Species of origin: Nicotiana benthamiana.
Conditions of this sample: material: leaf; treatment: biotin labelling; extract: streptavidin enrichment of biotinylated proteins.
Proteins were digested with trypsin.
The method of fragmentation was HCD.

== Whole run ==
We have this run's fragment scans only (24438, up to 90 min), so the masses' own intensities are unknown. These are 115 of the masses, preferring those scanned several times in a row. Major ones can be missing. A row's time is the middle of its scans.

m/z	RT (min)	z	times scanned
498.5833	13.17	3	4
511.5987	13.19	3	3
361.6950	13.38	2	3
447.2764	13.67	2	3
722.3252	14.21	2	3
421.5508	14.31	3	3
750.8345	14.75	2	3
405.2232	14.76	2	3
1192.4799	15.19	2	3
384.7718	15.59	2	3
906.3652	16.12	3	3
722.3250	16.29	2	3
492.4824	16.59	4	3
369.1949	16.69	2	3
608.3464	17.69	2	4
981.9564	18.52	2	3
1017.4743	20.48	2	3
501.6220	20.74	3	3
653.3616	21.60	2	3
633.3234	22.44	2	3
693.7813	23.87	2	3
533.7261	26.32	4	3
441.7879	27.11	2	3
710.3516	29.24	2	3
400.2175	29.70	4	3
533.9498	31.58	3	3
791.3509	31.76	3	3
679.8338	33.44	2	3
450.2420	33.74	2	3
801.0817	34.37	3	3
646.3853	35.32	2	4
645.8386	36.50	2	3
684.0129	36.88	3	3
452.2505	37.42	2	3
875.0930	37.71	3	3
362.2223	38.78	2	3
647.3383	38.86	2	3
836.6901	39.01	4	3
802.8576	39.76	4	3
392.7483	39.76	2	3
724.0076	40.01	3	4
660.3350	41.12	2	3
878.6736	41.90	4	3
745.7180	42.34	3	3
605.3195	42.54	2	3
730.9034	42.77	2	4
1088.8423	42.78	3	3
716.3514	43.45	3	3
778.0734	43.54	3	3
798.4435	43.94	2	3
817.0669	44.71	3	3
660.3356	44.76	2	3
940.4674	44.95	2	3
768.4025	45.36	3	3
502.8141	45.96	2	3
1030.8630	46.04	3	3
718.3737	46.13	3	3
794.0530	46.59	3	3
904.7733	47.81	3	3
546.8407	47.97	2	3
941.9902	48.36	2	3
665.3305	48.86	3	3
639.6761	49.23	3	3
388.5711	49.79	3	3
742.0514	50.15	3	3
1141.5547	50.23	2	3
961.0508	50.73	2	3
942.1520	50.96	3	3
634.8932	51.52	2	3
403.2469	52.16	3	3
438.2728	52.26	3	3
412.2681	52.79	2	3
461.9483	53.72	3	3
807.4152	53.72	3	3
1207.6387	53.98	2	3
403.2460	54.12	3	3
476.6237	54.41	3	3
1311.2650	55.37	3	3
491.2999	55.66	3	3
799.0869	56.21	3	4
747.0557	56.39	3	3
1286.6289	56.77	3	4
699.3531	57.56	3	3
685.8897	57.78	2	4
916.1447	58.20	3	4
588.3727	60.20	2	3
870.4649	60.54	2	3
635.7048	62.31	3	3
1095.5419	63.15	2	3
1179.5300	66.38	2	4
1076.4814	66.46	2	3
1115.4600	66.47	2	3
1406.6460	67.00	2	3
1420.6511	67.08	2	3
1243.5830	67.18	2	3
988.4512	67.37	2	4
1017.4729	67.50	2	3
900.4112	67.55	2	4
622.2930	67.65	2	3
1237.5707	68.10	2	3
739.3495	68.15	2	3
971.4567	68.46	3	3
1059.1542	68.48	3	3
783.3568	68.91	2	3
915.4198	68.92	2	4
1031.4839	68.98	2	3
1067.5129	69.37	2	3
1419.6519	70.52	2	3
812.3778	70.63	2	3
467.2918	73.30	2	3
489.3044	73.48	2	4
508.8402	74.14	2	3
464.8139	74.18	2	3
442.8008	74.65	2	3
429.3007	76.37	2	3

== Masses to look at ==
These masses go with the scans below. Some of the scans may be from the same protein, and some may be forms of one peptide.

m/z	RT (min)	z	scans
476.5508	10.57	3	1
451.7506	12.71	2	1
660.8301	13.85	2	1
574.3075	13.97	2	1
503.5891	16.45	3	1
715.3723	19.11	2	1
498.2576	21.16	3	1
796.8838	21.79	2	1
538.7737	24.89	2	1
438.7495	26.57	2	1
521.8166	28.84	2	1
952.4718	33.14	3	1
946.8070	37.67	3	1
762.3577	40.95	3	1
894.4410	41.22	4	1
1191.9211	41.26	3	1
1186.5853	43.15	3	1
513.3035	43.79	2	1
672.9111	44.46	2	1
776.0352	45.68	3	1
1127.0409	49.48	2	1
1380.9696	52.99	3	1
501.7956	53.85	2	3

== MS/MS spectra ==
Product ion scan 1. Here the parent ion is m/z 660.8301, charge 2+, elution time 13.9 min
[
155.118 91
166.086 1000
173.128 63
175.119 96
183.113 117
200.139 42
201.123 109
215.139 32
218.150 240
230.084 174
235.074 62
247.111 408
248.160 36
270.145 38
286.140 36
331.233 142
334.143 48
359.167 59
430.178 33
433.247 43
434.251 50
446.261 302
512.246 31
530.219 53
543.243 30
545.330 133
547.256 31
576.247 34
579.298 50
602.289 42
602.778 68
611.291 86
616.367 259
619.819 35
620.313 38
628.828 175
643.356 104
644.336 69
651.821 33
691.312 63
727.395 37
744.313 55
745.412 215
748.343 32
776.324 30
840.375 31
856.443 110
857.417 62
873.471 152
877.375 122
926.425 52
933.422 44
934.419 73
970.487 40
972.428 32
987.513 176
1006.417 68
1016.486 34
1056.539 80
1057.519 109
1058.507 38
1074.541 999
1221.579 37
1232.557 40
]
Putative peptide: VM(ox)SNQEAVDIAK
How sure: 99%
Annotated peaks: y2 (218.150); y3 (331.233); y4 (446.261); y5 (545.330); y6 (616.367); y7 (745.412); y8 (873.471); y9 (987.513); y10 (1074.541); y11 (1221.579); y11²⁺ (611.291); b2 (247.111); b3 (334.143); b5 (576.247); b7 (776.324); y2-H2O (200.139); y2-NH3 (201.123); y7-H2O (727.395); y8-NH3 (856.443); y9-NH3 (970.487); y10-H2O (1056.539); y10-NH3 (1057.519); y11-H2O²⁺ (602.289); y11-NH3²⁺ (602.778); b2-CH4SO (183.113); b3-CH4SO (270.145); b4-H2O (430.178); b5-CH4SO (512.246); b9-CH4SO (926.425); p-CH4SO²⁺ (628.828); p-H2O²⁺ (651.821); int M(ox)S (235.074); int AVD (286.140)

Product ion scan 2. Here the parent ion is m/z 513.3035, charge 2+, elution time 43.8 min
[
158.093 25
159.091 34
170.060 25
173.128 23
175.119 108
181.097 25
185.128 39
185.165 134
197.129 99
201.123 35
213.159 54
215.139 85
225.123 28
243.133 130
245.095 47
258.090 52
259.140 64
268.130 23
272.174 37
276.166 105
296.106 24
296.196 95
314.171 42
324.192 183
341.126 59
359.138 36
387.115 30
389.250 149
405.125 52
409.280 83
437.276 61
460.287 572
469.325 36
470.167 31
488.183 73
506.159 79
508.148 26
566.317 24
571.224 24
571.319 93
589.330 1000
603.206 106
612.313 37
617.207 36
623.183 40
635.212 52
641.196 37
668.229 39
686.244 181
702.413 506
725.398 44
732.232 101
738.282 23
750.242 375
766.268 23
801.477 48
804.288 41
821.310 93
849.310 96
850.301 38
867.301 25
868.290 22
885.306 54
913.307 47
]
Putative peptide: (pyro)-QLVIEALTR
How sure: 99%
Annotated peaks: y1 (175.119); y2 (276.166); y3 (389.250); y4 (460.287); y5 (589.330); y6 (702.413); y7 (801.477); b2 (225.123); b3 (324.192); b4 (437.276); b5 (566.317); y1-NH3 (158.093); y2-NH3 (259.140); y5-H2O (571.319); a2 (197.129); a3 (296.196); a4 (409.280); int AL (185.128); int LV-CO (185.165); int LV (213.159); int LT (215.139); int IE (243.133); int IEA (314.171)

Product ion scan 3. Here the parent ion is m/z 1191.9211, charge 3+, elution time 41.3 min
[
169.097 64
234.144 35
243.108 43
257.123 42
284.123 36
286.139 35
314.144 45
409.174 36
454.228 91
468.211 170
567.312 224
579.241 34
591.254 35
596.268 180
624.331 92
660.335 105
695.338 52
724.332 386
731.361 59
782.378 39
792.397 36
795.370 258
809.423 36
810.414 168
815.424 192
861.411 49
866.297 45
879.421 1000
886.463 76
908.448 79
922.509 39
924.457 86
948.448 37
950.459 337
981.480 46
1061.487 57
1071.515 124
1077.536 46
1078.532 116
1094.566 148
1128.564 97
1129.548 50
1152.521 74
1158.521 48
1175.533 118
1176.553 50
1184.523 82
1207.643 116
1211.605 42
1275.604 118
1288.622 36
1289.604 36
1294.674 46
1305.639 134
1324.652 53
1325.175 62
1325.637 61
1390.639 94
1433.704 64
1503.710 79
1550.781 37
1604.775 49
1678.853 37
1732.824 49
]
Putative peptide: GLDPALGWNGILSQQQYGNQQINQAPSVQSM(ox)SK
How sure: 99%
Annotated peaks: y2 (234.144); y4 (468.211); y5 (596.268); y6 (695.338); y7 (782.378); y8 (879.421); y9 (950.459); y12 (1305.639); y13 (1433.704); y16 (1732.824); y17²⁺ (948.448); y24²⁺ (1325.637); b3 (286.139); b5 (454.228); b6 (567.312); b7 (624.331); b8 (810.414); b9 (924.457); b10 (981.480); b11 (1094.566); b12 (1207.643); b13 (1294.674); b15 (1550.781); b16 (1678.853); y5-NH3 (579.241); y8-CH4SO (815.424); y8-H2O (861.411); y9-CH4SO (886.463); y10-NH3 (1061.487); y11-CH4SO (1128.564); y11-NH3 (1175.533); y12-NH3 (1288.622); b8-H2O (792.397); b11-NH3 (1077.536); int PA (169.097); int NQ (243.108); int QQ (257.123); int DPA (284.123); int NQA (314.144)

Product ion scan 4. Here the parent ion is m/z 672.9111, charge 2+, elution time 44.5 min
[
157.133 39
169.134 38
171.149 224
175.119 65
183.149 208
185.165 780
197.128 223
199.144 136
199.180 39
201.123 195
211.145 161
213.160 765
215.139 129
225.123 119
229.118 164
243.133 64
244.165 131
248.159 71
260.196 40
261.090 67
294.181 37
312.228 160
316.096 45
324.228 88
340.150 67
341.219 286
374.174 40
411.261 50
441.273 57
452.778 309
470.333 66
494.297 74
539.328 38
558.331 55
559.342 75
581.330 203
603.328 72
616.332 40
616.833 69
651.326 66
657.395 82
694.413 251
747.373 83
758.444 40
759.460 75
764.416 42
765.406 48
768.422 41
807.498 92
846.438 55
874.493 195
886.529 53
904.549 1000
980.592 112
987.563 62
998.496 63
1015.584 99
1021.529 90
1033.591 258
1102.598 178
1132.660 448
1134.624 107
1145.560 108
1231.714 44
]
Putative peptide: LVVEPLLSFVTK
How sure: 99%
Annotated peaks: y2 (248.159); y4 (494.297); y5 (581.330); y6 (694.413); y7 (807.498); y8 (904.549); y8²⁺ (452.778); y9 (1033.591); y10 (1132.660); b2 (213.160); b3 (312.228); b4 (441.273); y9-H2O (1015.584); a2 (185.165); int VV-CO (171.149); int PL-CO (183.149); int VV (199.144); int LS (201.123); int PL (211.145); int VE (229.118); int PLL (324.228); int PLLS (411.261); int PLLSF (558.331); int PLLSFV (657.395)

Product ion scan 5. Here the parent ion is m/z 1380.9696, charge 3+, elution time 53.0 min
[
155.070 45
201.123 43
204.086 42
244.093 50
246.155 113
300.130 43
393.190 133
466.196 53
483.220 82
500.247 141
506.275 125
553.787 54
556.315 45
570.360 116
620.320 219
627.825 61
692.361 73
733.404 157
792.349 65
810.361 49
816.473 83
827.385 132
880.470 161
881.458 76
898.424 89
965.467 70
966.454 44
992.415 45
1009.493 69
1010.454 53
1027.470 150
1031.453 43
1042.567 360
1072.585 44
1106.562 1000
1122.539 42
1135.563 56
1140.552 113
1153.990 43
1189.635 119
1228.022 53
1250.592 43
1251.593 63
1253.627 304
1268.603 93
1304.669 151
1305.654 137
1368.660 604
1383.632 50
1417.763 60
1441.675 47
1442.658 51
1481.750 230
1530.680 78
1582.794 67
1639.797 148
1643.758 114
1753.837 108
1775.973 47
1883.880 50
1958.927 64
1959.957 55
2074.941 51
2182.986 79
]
Putative peptide: SLGQNPTEAELQDM(ox)ISEVDADQNGTIDFPEFLNLM(ox)AR
How sure: 99%
Annotated peaks: y2 (246.155); y3 (393.190); y4 (506.275); y5 (620.320); y6 (733.404); y7 (880.470); y9 (1106.562); y9²⁺ (553.787); y10 (1253.627); y11 (1368.660); y12 (1481.750); y13 (1582.794); y14 (1639.797); y15 (1753.837); y19 (2182.986); b2 (201.123); b5 (500.247); b8 (827.385); b9 (898.424); b10 (1027.470); b11 (1140.552); b12 (1268.603); b13 (1383.632); b14 (1530.680); b15 (1643.758); b18 (1958.927); y5-CH4SO (556.315); y7-CH4SO (816.473); y9-CH4SO (1042.567); y10-CH4SO (1189.635); y11-CH4SO (1304.669); b5-NH3 (483.220); b8-NH3 (810.361); b10-NH3 (1010.454); b11-H2O (1122.539); b12-H2O (1250.592); b12-NH3 (1251.593); int QD (244.093); int GQN (300.130)

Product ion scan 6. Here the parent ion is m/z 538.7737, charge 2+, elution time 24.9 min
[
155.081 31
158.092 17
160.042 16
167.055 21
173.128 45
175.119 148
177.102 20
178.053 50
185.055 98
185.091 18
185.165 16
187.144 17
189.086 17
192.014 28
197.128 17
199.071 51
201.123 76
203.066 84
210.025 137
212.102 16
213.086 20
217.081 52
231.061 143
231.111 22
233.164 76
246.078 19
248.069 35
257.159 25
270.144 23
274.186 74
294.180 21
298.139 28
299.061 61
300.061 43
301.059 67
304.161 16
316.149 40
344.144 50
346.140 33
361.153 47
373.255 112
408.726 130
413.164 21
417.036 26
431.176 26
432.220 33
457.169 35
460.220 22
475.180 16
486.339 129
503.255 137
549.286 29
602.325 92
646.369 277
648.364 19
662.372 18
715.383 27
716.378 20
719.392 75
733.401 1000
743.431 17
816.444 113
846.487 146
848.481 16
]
Putative peptide: DDISC(cam)IVVR
How sure: 99%
Annotated peaks: y1 (175.119); y2 (274.186); y3 (373.255); y4 (486.339); y5 (646.369); y6 (733.401); y7 (846.487); b2 (231.061); b3 (344.144); b4 (431.176); y1-NH3 (158.092); y2-NH3 (257.159); y6-H2O (715.383); y6-NH3 (716.378); b4-H2O (413.164); a2 (203.066); a3 (316.149); int IS-CO (173.128); int IS (201.123); int SC(cam) (248.069); int ISC(cam) (361.153); int SC(cam)IV (460.220)

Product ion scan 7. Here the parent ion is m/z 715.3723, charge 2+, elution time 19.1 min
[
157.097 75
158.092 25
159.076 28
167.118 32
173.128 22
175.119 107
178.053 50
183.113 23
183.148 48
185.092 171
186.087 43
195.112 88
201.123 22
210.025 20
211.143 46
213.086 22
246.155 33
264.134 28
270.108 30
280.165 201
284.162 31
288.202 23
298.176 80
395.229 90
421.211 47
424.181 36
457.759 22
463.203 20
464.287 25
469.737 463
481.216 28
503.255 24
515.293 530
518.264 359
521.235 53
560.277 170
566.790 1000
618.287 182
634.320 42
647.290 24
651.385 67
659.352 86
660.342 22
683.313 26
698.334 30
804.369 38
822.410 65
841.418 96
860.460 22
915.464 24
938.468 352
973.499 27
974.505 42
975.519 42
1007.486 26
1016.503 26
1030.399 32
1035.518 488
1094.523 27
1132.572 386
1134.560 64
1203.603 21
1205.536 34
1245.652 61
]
Putative peptide: SPLPPPPNDPATAR
How sure: 99%
Annotated peaks: y1 (175.119); y2 (246.155); y5 (515.293); y8 (841.418); y8²⁺ (421.211); y9 (938.468); y9²⁺ (469.737); y10 (1035.518); y10²⁺ (518.264); y11 (1132.572); y11²⁺ (566.790); y12 (1245.652); b2 (185.092); b3 (298.176); b4 (395.229); b9 (915.464); y1-NH3 (158.092); b3-H2O (280.165); a2 (157.097); int PP-CO (167.118); int PL-CO (183.148); int PP (195.112); int PL (211.143); int DP (213.086); int PPND (424.181); int PPPND (521.235); int PPPPND (618.287)

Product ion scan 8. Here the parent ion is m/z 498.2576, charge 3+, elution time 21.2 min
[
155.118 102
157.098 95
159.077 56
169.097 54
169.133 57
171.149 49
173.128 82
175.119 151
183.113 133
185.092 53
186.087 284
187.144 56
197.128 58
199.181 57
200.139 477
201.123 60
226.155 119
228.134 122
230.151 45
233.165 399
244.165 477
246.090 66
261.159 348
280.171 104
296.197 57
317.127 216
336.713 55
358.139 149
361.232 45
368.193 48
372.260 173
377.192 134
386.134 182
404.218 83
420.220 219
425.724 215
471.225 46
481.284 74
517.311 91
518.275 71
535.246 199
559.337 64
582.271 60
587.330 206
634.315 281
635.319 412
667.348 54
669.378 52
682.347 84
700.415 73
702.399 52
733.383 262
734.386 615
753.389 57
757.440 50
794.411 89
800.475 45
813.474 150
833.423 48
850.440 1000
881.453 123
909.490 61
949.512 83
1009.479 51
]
Putative peptide: NIANMVPAYDKTR
How sure: 99%
Annotated peaks: y1 (175.119); y5 (682.347); y6 (753.389); y7 (850.440); y7²⁺ (425.724); y8 (949.512); b2 (228.134); y6-H2O²⁺ (368.193); a2 (200.139); int ANM (317.127)

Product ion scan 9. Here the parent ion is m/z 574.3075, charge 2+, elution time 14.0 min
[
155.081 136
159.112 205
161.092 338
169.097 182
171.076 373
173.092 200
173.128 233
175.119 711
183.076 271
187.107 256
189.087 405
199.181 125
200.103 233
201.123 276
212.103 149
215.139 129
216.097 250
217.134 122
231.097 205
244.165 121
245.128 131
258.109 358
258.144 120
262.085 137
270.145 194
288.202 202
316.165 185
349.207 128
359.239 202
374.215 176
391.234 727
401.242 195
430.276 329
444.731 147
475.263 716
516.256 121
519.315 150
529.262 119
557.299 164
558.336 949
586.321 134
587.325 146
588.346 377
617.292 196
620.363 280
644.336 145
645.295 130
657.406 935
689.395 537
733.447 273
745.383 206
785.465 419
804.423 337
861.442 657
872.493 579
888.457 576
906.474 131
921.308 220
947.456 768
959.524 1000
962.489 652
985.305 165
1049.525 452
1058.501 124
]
Putative peptide: STSSQVQAAIR
How sure: 99%
Annotated peaks: y1 (175.119); y2 (288.202); y3 (359.239); y4 (430.276); y5 (558.336); y6 (657.406); y7 (785.465); y8 (872.493); y9 (959.524); b2 (189.087); b2-H2O (171.076); b3-H2O (258.109); a2 (161.092)

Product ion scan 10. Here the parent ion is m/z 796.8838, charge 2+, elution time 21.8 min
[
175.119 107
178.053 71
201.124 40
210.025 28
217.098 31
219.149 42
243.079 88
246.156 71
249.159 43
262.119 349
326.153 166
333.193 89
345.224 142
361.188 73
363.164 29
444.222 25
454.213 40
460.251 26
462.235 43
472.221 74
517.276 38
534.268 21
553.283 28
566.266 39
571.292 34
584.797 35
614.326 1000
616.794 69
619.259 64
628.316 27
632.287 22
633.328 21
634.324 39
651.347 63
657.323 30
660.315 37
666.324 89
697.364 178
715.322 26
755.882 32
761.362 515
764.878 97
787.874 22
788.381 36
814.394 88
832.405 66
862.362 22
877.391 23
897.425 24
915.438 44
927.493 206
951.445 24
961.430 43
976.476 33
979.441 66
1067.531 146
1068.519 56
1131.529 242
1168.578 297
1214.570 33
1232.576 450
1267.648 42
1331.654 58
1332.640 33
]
Putative peptide: NRGGFVSNM(ox)PGDVAR
How sure: 98%
Annotated peaks: y1 (175.119); y2 (246.156); y3 (345.224); y4 (460.251); y5 (517.276); y6 (614.326); y7 (761.362); b8 (832.405); b9 (979.441); y7-CH4SO (697.364); b8-H2O (814.394); b9-CH4SO (915.438); b9-H2O (961.430); a9 (951.445); p-H2O²⁺ (787.874); int GGF (262.119); int GGFV (361.188); p-H2O²⁺ M+1 (788.381)

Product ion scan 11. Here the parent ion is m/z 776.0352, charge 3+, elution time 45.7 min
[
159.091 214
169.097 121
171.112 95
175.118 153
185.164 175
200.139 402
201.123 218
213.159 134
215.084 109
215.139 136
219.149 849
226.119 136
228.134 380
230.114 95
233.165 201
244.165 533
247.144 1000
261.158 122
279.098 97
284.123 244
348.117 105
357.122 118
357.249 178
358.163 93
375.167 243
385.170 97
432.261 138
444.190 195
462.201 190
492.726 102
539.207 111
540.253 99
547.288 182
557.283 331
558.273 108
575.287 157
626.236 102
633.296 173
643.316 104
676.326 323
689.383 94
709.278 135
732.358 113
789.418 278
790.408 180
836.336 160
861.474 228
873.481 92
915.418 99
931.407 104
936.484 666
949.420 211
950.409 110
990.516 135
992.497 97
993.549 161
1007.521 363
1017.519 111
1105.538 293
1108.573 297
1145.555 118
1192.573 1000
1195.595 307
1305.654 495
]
Putative peptide: (cam)-GLM(ox)SLPADGSESTAFIEDWVK
How sure: 75%
Annotated peaks: y3 (432.261); y4 (547.288); y5 (676.326); y6 (789.418); y7 (936.484); y8 (1007.521); y9 (1108.573); y10 (1195.595); b2 (228.134); b3 (375.167); b4 (462.201); b5 (575.287); b9 (915.418); b4-H2O (444.190); a2 (200.139); int PAD (284.123); int IED (358.163); immonium W (159.091)

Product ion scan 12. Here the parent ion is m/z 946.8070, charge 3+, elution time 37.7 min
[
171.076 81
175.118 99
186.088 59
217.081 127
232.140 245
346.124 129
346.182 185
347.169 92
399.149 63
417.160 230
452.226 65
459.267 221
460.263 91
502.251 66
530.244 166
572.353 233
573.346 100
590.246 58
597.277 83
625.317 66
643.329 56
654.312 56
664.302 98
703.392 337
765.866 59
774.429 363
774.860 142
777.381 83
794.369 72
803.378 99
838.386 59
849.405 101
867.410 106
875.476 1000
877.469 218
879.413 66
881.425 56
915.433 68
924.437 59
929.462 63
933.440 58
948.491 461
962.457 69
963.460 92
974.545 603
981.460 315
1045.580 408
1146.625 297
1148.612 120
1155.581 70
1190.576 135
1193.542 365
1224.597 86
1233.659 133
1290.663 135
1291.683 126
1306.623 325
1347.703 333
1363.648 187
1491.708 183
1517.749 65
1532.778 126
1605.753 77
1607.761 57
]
Putative peptide: TDEAILSHNPDLGQGGSTAVTAMLINGR
How sure: 99%
Annotated peaks: y1 (175.118); y2 (232.140); y3 (346.182); y4 (459.267); y5 (572.353); y6 (703.392); y7 (774.429); y8 (875.476); y9 (974.545); y10 (1045.580); y11 (1146.625); y12 (1233.659); y14 (1347.703); y16 (1532.778); b2 (217.081); b3 (346.124); b4 (417.160); b5 (530.244); b6 (643.329); b8 (867.410); b9 (981.460); b11 (1193.542); b11²⁺ (597.277); b12 (1306.623); b13 (1363.648); b14 (1491.708); b15²⁺ (774.860); b16 (1605.753); b16²⁺ (803.378); b24²⁺ (1190.576); b4-H2O (399.149); b6-H2O (625.317); b8-H2O (849.405); b9-H2O (963.460); b15-H2O²⁺ (765.866); b16-H2O²⁺ (794.369); b17-NH3²⁺ (838.386); a5 (502.251); int GQ (186.088); int LSHN (452.226)

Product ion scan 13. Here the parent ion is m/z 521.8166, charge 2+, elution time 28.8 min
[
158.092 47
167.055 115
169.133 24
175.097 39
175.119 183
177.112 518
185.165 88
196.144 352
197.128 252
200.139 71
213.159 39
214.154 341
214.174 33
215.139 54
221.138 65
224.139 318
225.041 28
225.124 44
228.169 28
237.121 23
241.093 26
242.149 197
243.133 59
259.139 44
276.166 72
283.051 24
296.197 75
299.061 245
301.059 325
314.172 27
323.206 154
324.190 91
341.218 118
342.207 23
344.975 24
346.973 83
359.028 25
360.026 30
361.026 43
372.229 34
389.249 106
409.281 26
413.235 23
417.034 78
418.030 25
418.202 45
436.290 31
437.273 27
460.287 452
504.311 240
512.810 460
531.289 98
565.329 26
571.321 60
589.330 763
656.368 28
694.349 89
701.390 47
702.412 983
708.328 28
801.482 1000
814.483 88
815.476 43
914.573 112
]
Compared with scan 2, this peptide measures about 17.03 Da heavier. Recurring here: that scan's y1, y2, y3, y4, y5, y6 and y7. Moved by the same mass: scan 2's b2 to 242.149, b3 to 341.218.
Putative peptide: QLVIEALTR
How sure: 99%
Annotated peaks: y1 (175.119); y2 (276.166); y3 (389.249); y4 (460.287); y5 (589.330); y6 (702.412); y7 (801.482); y8 (914.573); b2 (242.149); b3 (341.218); y1-NH3 (158.092); y2-NH3 (259.139); y5-H2O (571.321); b2-H2O (224.139); b2-NH3 (225.124); b3-H2O (323.206); b3-NH3 (324.190); b4-H2O (436.290); b4-NH3 (437.273); b5-H2O (565.329); a2 (214.154); p-H2O²⁺ (512.810); int LV-CO (185.165); int LT-H2O (197.128); int LV (213.159); int LT (215.139); int IE (243.133); int IEA (314.172)

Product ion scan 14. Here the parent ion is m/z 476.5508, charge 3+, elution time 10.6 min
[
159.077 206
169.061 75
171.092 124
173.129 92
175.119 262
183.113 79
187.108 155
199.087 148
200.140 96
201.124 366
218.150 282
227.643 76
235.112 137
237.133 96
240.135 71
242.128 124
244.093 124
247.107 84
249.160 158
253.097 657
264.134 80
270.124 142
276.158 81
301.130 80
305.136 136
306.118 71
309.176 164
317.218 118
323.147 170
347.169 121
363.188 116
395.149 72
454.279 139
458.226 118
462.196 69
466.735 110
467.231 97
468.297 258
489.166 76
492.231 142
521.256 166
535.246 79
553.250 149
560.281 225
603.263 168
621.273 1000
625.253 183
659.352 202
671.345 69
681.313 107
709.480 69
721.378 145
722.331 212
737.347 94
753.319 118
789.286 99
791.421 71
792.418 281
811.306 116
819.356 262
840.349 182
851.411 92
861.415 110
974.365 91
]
Putative peptide: ANHPM(ox)EDYHVAK
How sure: 99%
Annotated peaks: y2 (218.150); y3 (317.218); y4 (454.279); y4²⁺ (227.643); y5²⁺ (309.176); y7 (861.415); y9²⁺ (553.250); b3 (323.147); b7 (811.306); b8 (974.365); y2-H2O (200.140); y2-NH3 (201.124); y9-CH4SO²⁺ (521.256); b2-NH3 (169.061); b3-H2O (305.136); b3-NH3 (306.118); int PM(ox)ED (489.166); int PM(ox)EDYH (789.286)

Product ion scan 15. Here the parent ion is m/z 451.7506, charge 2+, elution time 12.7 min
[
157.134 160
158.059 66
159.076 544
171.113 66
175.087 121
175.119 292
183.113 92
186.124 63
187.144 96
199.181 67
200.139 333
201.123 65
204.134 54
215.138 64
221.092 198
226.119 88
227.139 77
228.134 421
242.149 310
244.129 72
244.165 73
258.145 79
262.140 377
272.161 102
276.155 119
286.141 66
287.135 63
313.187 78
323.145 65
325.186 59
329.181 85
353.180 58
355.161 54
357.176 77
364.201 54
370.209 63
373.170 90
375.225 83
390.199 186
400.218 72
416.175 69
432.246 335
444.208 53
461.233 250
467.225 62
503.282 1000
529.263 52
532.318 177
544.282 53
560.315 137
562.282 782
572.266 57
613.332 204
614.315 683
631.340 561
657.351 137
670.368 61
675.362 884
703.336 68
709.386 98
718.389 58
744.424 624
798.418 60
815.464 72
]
Putative peptide: SALQAGIDK
How sure: 99%
Annotated peaks: y2 (262.140); y3 (375.225); y4 (432.246); y5 (503.282); y6 (631.340); y7 (744.424); y8 (815.464); b2 (159.076); b3 (272.161); b4 (400.218); y2-H2O (244.129); y6-H2O (613.332); y6-NH3 (614.315); y7-NH3²⁺ (364.201); a3 (244.165); int GI (171.113); int LQ (242.149); int GID (286.141); int ALQ (313.187); int AGID (357.176); int LQAG (370.209)

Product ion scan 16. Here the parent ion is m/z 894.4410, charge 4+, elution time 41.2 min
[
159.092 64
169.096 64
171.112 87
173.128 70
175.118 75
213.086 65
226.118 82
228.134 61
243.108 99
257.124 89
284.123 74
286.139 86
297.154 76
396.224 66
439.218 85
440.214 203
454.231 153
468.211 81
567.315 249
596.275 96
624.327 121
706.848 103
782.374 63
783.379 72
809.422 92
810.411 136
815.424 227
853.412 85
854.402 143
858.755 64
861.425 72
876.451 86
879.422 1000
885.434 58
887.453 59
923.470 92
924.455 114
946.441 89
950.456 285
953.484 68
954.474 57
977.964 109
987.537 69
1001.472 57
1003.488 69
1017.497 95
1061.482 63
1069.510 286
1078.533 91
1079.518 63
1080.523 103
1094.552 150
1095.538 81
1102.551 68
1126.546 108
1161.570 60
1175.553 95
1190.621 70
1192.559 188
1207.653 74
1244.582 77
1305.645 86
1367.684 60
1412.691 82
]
Putative peptide: GLDPALGWNGILSQQQYGNQQINQAPSVQSM(ox)SK selected as M+1
How sure: 90%
Annotated peaks: y4 (468.211); y5 (596.275); y7 (782.374); y8 (879.422); y8²⁺ (440.214); y9 (950.456); y10 (1078.533); y11 (1192.559); y12 (1305.645); b2 (171.112); b3 (286.139); b5 (454.231); b6 (567.315); b7 (624.327); b8 (810.411); b9 (924.455); b11 (1094.552); b12 (1207.653); y8-CH4SO (815.424); y8-H2O (861.425); y10-NH3 (1061.482); y11-NH3 (1175.553); y18-H2O²⁺ (1003.488); b12-NH3 (1190.621); int PA (169.096); int DP (213.086); int IN (228.134); int NQ (243.108); int QQ (257.124); int DPA (284.123); int QAP (297.154); immonium W (159.092); y7 M+1 (783.379)

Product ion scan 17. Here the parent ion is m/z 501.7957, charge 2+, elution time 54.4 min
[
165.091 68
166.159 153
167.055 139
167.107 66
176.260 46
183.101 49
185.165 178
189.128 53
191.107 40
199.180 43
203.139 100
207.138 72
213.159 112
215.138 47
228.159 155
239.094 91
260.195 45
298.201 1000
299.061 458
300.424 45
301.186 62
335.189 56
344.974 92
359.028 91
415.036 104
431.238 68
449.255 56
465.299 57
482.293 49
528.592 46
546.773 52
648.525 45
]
Putative peptide: no peptide assigned

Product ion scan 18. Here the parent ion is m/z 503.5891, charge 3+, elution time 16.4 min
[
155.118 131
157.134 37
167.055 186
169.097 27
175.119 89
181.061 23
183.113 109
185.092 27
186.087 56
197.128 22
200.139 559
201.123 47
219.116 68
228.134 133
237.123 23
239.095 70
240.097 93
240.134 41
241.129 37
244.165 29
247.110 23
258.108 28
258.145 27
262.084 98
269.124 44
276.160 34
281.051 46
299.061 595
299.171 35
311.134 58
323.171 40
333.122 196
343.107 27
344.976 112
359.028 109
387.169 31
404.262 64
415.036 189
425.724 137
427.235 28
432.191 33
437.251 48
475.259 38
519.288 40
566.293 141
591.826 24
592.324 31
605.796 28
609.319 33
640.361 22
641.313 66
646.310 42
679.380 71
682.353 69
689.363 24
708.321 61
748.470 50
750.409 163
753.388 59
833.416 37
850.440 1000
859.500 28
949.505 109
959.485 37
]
Compared with scan 8, this peptide measures about 15.99 Da heavier. The peaks in common include scan 8's b2, y1, y5, y6, y7, y7²⁺ and y8.
Putative peptide: NIANM(ox)VPAYDKTR
How sure: 99%
Annotated peaks: y1 (175.119); y3 (404.262); y4 (519.288); y5 (682.353); y6 (753.388); y7 (850.440); y7²⁺ (425.724); y8 (949.505); y8²⁺ (475.259); y10²⁺ (605.796); y11²⁺ (641.313); b2 (228.134); b3 (299.171); y7-NH3 (833.416); y11-CH4SO²⁺ (609.319); a2 (200.139); int PA (169.097); int AN (186.087); int VP (197.128); int M(ox)V-CO (219.116); int M(ox)V (247.110); int NM(ox) (262.084); int ANM(ox) (333.122); int ANM(ox)V (432.191)

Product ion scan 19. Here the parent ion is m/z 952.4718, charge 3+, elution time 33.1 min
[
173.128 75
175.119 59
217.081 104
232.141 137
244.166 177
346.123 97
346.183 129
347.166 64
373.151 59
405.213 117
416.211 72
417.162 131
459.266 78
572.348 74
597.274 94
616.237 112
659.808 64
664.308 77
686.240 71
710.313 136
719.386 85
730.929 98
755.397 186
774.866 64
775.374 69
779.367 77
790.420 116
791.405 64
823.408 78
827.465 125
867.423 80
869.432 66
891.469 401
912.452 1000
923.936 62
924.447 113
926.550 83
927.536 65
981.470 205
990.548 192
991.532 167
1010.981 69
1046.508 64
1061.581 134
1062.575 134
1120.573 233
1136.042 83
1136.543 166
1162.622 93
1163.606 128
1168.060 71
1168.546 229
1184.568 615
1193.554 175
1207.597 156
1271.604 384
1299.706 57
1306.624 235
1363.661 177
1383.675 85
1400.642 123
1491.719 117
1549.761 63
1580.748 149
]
Putative peptide: TDEAILSHNPDLGQGGSTAVTAM(ox)LINGR selected as M+1
How sure: 99%
Annotated peaks: y1 (175.119); y2 (232.141); y3 (346.183); y4 (459.266); y5 (572.348); y6 (719.386); y7 (790.420); y8 (891.469); y9 (990.548); y10 (1061.581); y11 (1162.622); b2 (217.081); b3 (346.123); b4 (417.162); b8 (867.423); b9 (981.470); b11 (1193.554); b11²⁺ (597.274); b12 (1306.624); b13 (1363.661); b14 (1491.719); b15²⁺ (774.866); y14-CH4SO (1299.706); b19-H2O²⁺ (923.936); b15²⁺ M+1 (775.374)

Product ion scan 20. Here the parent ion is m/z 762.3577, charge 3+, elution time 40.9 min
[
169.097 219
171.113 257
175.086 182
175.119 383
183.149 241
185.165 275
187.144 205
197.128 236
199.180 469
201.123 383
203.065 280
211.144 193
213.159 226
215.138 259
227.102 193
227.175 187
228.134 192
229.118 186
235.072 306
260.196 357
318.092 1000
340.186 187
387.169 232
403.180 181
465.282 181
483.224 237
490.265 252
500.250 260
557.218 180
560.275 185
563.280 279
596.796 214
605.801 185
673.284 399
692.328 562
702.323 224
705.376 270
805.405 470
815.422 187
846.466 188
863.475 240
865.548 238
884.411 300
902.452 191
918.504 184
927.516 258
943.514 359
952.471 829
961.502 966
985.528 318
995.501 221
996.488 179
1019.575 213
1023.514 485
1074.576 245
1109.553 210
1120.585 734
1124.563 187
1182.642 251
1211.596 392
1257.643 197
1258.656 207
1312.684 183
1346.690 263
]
Putative peptide: GLM(ox)SLPADGSESTAFIEDW(ox)VK
How sure: 40%
Annotated peaks: y4 (563.280); y5 (692.328); y6 (805.405); y7 (952.471); y8 (1023.514); y9 (1124.563); y10 (1211.596); y16²⁺ (884.411); b2 (171.113); b4-H2O (387.169); b5-H2O (500.250); int PADGSE (557.218)

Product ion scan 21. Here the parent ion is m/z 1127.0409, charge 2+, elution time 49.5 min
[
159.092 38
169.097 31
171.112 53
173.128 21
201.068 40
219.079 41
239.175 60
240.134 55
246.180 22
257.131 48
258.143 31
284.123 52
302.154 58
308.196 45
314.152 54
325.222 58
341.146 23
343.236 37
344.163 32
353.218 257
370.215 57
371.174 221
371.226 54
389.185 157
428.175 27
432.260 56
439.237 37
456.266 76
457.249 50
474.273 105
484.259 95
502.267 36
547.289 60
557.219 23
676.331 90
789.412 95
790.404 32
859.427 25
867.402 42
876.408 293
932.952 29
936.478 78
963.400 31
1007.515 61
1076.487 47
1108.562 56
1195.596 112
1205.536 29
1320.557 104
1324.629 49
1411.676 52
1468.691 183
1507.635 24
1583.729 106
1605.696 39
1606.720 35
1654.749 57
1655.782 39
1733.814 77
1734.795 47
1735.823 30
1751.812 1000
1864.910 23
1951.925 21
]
Putative peptide: GLMSLPADGSESTAFIEDWVK
How sure: 99%
Annotated peaks: y2 (246.180); y3 (432.260); y4 (547.289); y5 (676.331); y6 (789.412); y7 (936.478); y8 (1007.515); y9 (1108.562); y10 (1195.596); y11 (1324.629); y12 (1411.676); y13 (1468.691); y14 (1583.729); y15 (1654.749); y16 (1751.812); y16²⁺ (876.408); y17 (1864.910); y17²⁺ (932.952); y18 (1951.925); b2 (171.112); b3 (302.154); b4 (389.185); b5 (502.267); y16-H2O (1733.814); y16-NH3 (1734.795); y16-H2O²⁺ (867.402); b4-H2O (371.174); b5-H2O (484.259); a5 (474.273); int PA (169.097); int MS-H2O (201.068); int MS (219.079); int PAD (284.123); int PADG (341.146); int PADGS (428.175); int PADGSE (557.219); immonium W (159.092)

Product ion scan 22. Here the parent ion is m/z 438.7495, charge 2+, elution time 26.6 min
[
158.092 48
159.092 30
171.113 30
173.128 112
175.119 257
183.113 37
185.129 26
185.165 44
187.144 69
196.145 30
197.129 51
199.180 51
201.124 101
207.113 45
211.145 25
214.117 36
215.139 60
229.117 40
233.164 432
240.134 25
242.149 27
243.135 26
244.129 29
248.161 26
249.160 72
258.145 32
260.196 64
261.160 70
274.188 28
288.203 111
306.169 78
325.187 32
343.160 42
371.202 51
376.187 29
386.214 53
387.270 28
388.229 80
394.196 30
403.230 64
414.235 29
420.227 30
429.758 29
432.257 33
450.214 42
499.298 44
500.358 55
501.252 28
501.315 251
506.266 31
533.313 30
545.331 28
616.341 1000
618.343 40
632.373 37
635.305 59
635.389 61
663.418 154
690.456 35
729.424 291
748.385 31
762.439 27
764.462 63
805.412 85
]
Putative peptide: FLDINVR
How sure: 99%
Annotated peaks: y1 (175.119); y2 (274.188); y3 (388.229); y4 (501.315); y5 (616.341); y6 (729.424); b2 (261.160); b3 (376.187); y1-NH3 (158.092); y3-NH3 (371.202); a2 (233.164); int LD-CO (201.124); int NV (214.117); int LD (229.117); int DIN (343.160)

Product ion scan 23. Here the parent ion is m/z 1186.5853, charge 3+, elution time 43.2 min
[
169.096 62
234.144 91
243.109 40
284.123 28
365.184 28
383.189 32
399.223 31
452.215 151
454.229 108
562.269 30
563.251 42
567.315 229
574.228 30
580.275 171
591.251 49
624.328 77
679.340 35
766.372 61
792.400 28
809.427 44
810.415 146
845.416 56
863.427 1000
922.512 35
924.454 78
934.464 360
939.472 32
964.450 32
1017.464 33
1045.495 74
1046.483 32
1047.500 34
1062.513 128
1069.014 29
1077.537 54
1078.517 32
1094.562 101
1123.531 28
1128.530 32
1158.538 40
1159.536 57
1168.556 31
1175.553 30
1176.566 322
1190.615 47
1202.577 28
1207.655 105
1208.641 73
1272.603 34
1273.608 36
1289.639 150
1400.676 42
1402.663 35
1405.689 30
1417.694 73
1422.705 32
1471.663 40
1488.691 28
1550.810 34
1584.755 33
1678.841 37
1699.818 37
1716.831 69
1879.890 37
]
Relative to scan 3, the neutral mass is about 16.01 Da lighter. Recurring here: scan 3's b7, b8, b9, b11, b12, b15, b16 and y2. Moved by the same mass: scan 3's y4 to 452.215, y6 to 679.340, y7 to 766.372, y8 to 863.427, y9 to 934.464.
Putative peptide: GLDPALGWNGILSQQQYGNQQINQAPSVQSMSK
How sure: 99%
Annotated peaks: y2 (234.144); y3 (365.184); y4 (452.215); y5 (580.275); y6 (679.340); y7 (766.372); y8 (863.427); y9 (934.464); y10 (1062.513); y11 (1176.566); y12 (1289.639); y13 (1417.694); y16 (1716.831); y17 (1879.890); b4 (383.189); b5 (454.229); b6 (567.315); b7 (624.328); b8 (810.415); b9 (924.454); b11 (1094.562); b12 (1207.655); b15 (1550.810); b16 (1678.841); y5-H2O (562.269); y5-NH3 (563.251); y8-H2O (845.416); y10-NH3 (1045.495); y11-H2O (1158.538); y11-NH3 (1159.536); y12-NH3 (1272.603); y13-NH3 (1400.676); y16-NH3 (1699.818); y20-H2O²⁺ (1123.531); b8-H2O (792.400); b10-NH3 (964.450); b11-NH3 (1077.537); b12-NH3 (1190.615); b14-NH3 (1405.689); int PA (169.096); int NQ (243.109); int DPA (284.123); y12-NH3 M+1 (1273.608)

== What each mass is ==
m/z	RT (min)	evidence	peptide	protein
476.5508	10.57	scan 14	ANHPM(ox)EDYHVAK	protein-serine/threonine phosphatase (A0A1U7YGT2)
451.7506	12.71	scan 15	SALQAGIDK	RuBisCO large subunit-binding protein subunit alpha (A0A1S4D7A4)
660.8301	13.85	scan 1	VM(ox)SNQEAVDIAK	protein-serine/threonine phosphatase (A0A1U7YGT2)
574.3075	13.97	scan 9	STSSQVQAAIR	Conserved oligomeric Golgi complex subunit 3 (A0A1U7X5Q8)
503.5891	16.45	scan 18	NIANM(ox)VPAYDKTR	Carbonic anhydrase, chloroplastic (P27141)
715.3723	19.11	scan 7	SPLPPPPNDPATAR	Uncharacterized protein At1g03900-like (A0A1U7YNV0)
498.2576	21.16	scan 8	NIANMVPAYDKTR	Carbonic anhydrase, chloroplastic (P27141)
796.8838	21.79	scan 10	NRGGFVSNM(ox)PGDVAR	a variant or close relative of protein-serine/threonine phosphatase (A0A1U7YGT2)
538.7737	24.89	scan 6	DDISC(cam)IVVR	protein-serine/threonine phosphatase (A0A1U7YGT2)
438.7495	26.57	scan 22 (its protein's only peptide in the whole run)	FLDINVR	Protein IQ-DOMAIN 1 (A0A1U7XFC6) (rests on one peptide)
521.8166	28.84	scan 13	QLVIEALTR	protein-serine/threonine phosphatase (A0A1U7YGT2)
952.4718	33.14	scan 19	TDEAILSHNPDLGQGGSTAVTAM(ox)LINGR selected as M+1	protein-serine/threonine phosphatase (A0A1U7YGT2)
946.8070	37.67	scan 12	TDEAILSHNPDLGQGGSTAVTAMLINGR	protein-serine/threonine phosphatase (A0A1U7YGT2)
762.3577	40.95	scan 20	GLM(ox)SLPADGSESTAFIEDW(ox)VK (only a guess)	Carbonic anhydrase, chloroplastic (P27141), if the peptide is right
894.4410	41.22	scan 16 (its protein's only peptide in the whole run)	GLDPALGWNGILSQQQYGNQQINQAPSVQSM(ox)SK selected as M+1	Protein PLANT CADMIUM RESISTANCE 8-like (A0A1U7Y2D6) (rests on one peptide)
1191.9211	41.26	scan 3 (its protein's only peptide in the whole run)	GLDPALGWNGILSQQQYGNQQINQAPSVQSM(ox)SK	Protein PLANT CADMIUM RESISTANCE 8-like (A0A1U7Y2D6) (rests on one peptide)
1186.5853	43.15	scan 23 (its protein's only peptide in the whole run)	GLDPALGWNGILSQQQYGNQQINQAPSVQSMSK	Protein PLANT CADMIUM RESISTANCE 8-like (A0A1U7Y2D6) (rests on one peptide)
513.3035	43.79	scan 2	(pyro)-QLVIEALTR	protein-serine/threonine phosphatase (A0A1U7YGT2)
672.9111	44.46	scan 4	LVVEPLLSFVTK	Conserved oligomeric Golgi complex subunit 3 (A0A1U7X5Q8)
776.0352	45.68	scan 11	(cam)-GLM(ox)SLPADGSESTAFIEDWVK (uncertain)	Carbonic anhydrase, chloroplastic (P27141), if the peptide is right
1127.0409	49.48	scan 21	GLMSLPADGSESTAFIEDWVK	Carbonic anhydrase, chloroplastic (P27141)
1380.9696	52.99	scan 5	SLGQNPTEAELQDM(ox)ISEVDADQNGTIDFPEFLNLM(ox)AR	Calmodulin (A0A1U7WDG7)
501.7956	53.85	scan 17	unknown	-

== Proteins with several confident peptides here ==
- Scans 1, 2, 6, 10, 12, 13, 14 and 19: 6 peptides of protein-serine/threonine phosphatase (LOC104248717, A0A1U7YGT2, Nicotiana sylvestris) or of its close relatives.
- Scans 4 and 9: 2 peptides of Conserved oligomeric Golgi complex subunit 3 (LOC104233327, A0A1U7X5Q8, Nicotiana sylvestris). These scans cover residues 257-267 and 652-663 of its 781 residues.
- Scans 8, 18 and 21: 2 peptides of Carbonic anhydrase, chloroplastic (P27141, Nicotiana tabacum). These scans cover residues 175-187 and 220-240 of its 321 residues. Scans 11 and 20 may belong here too.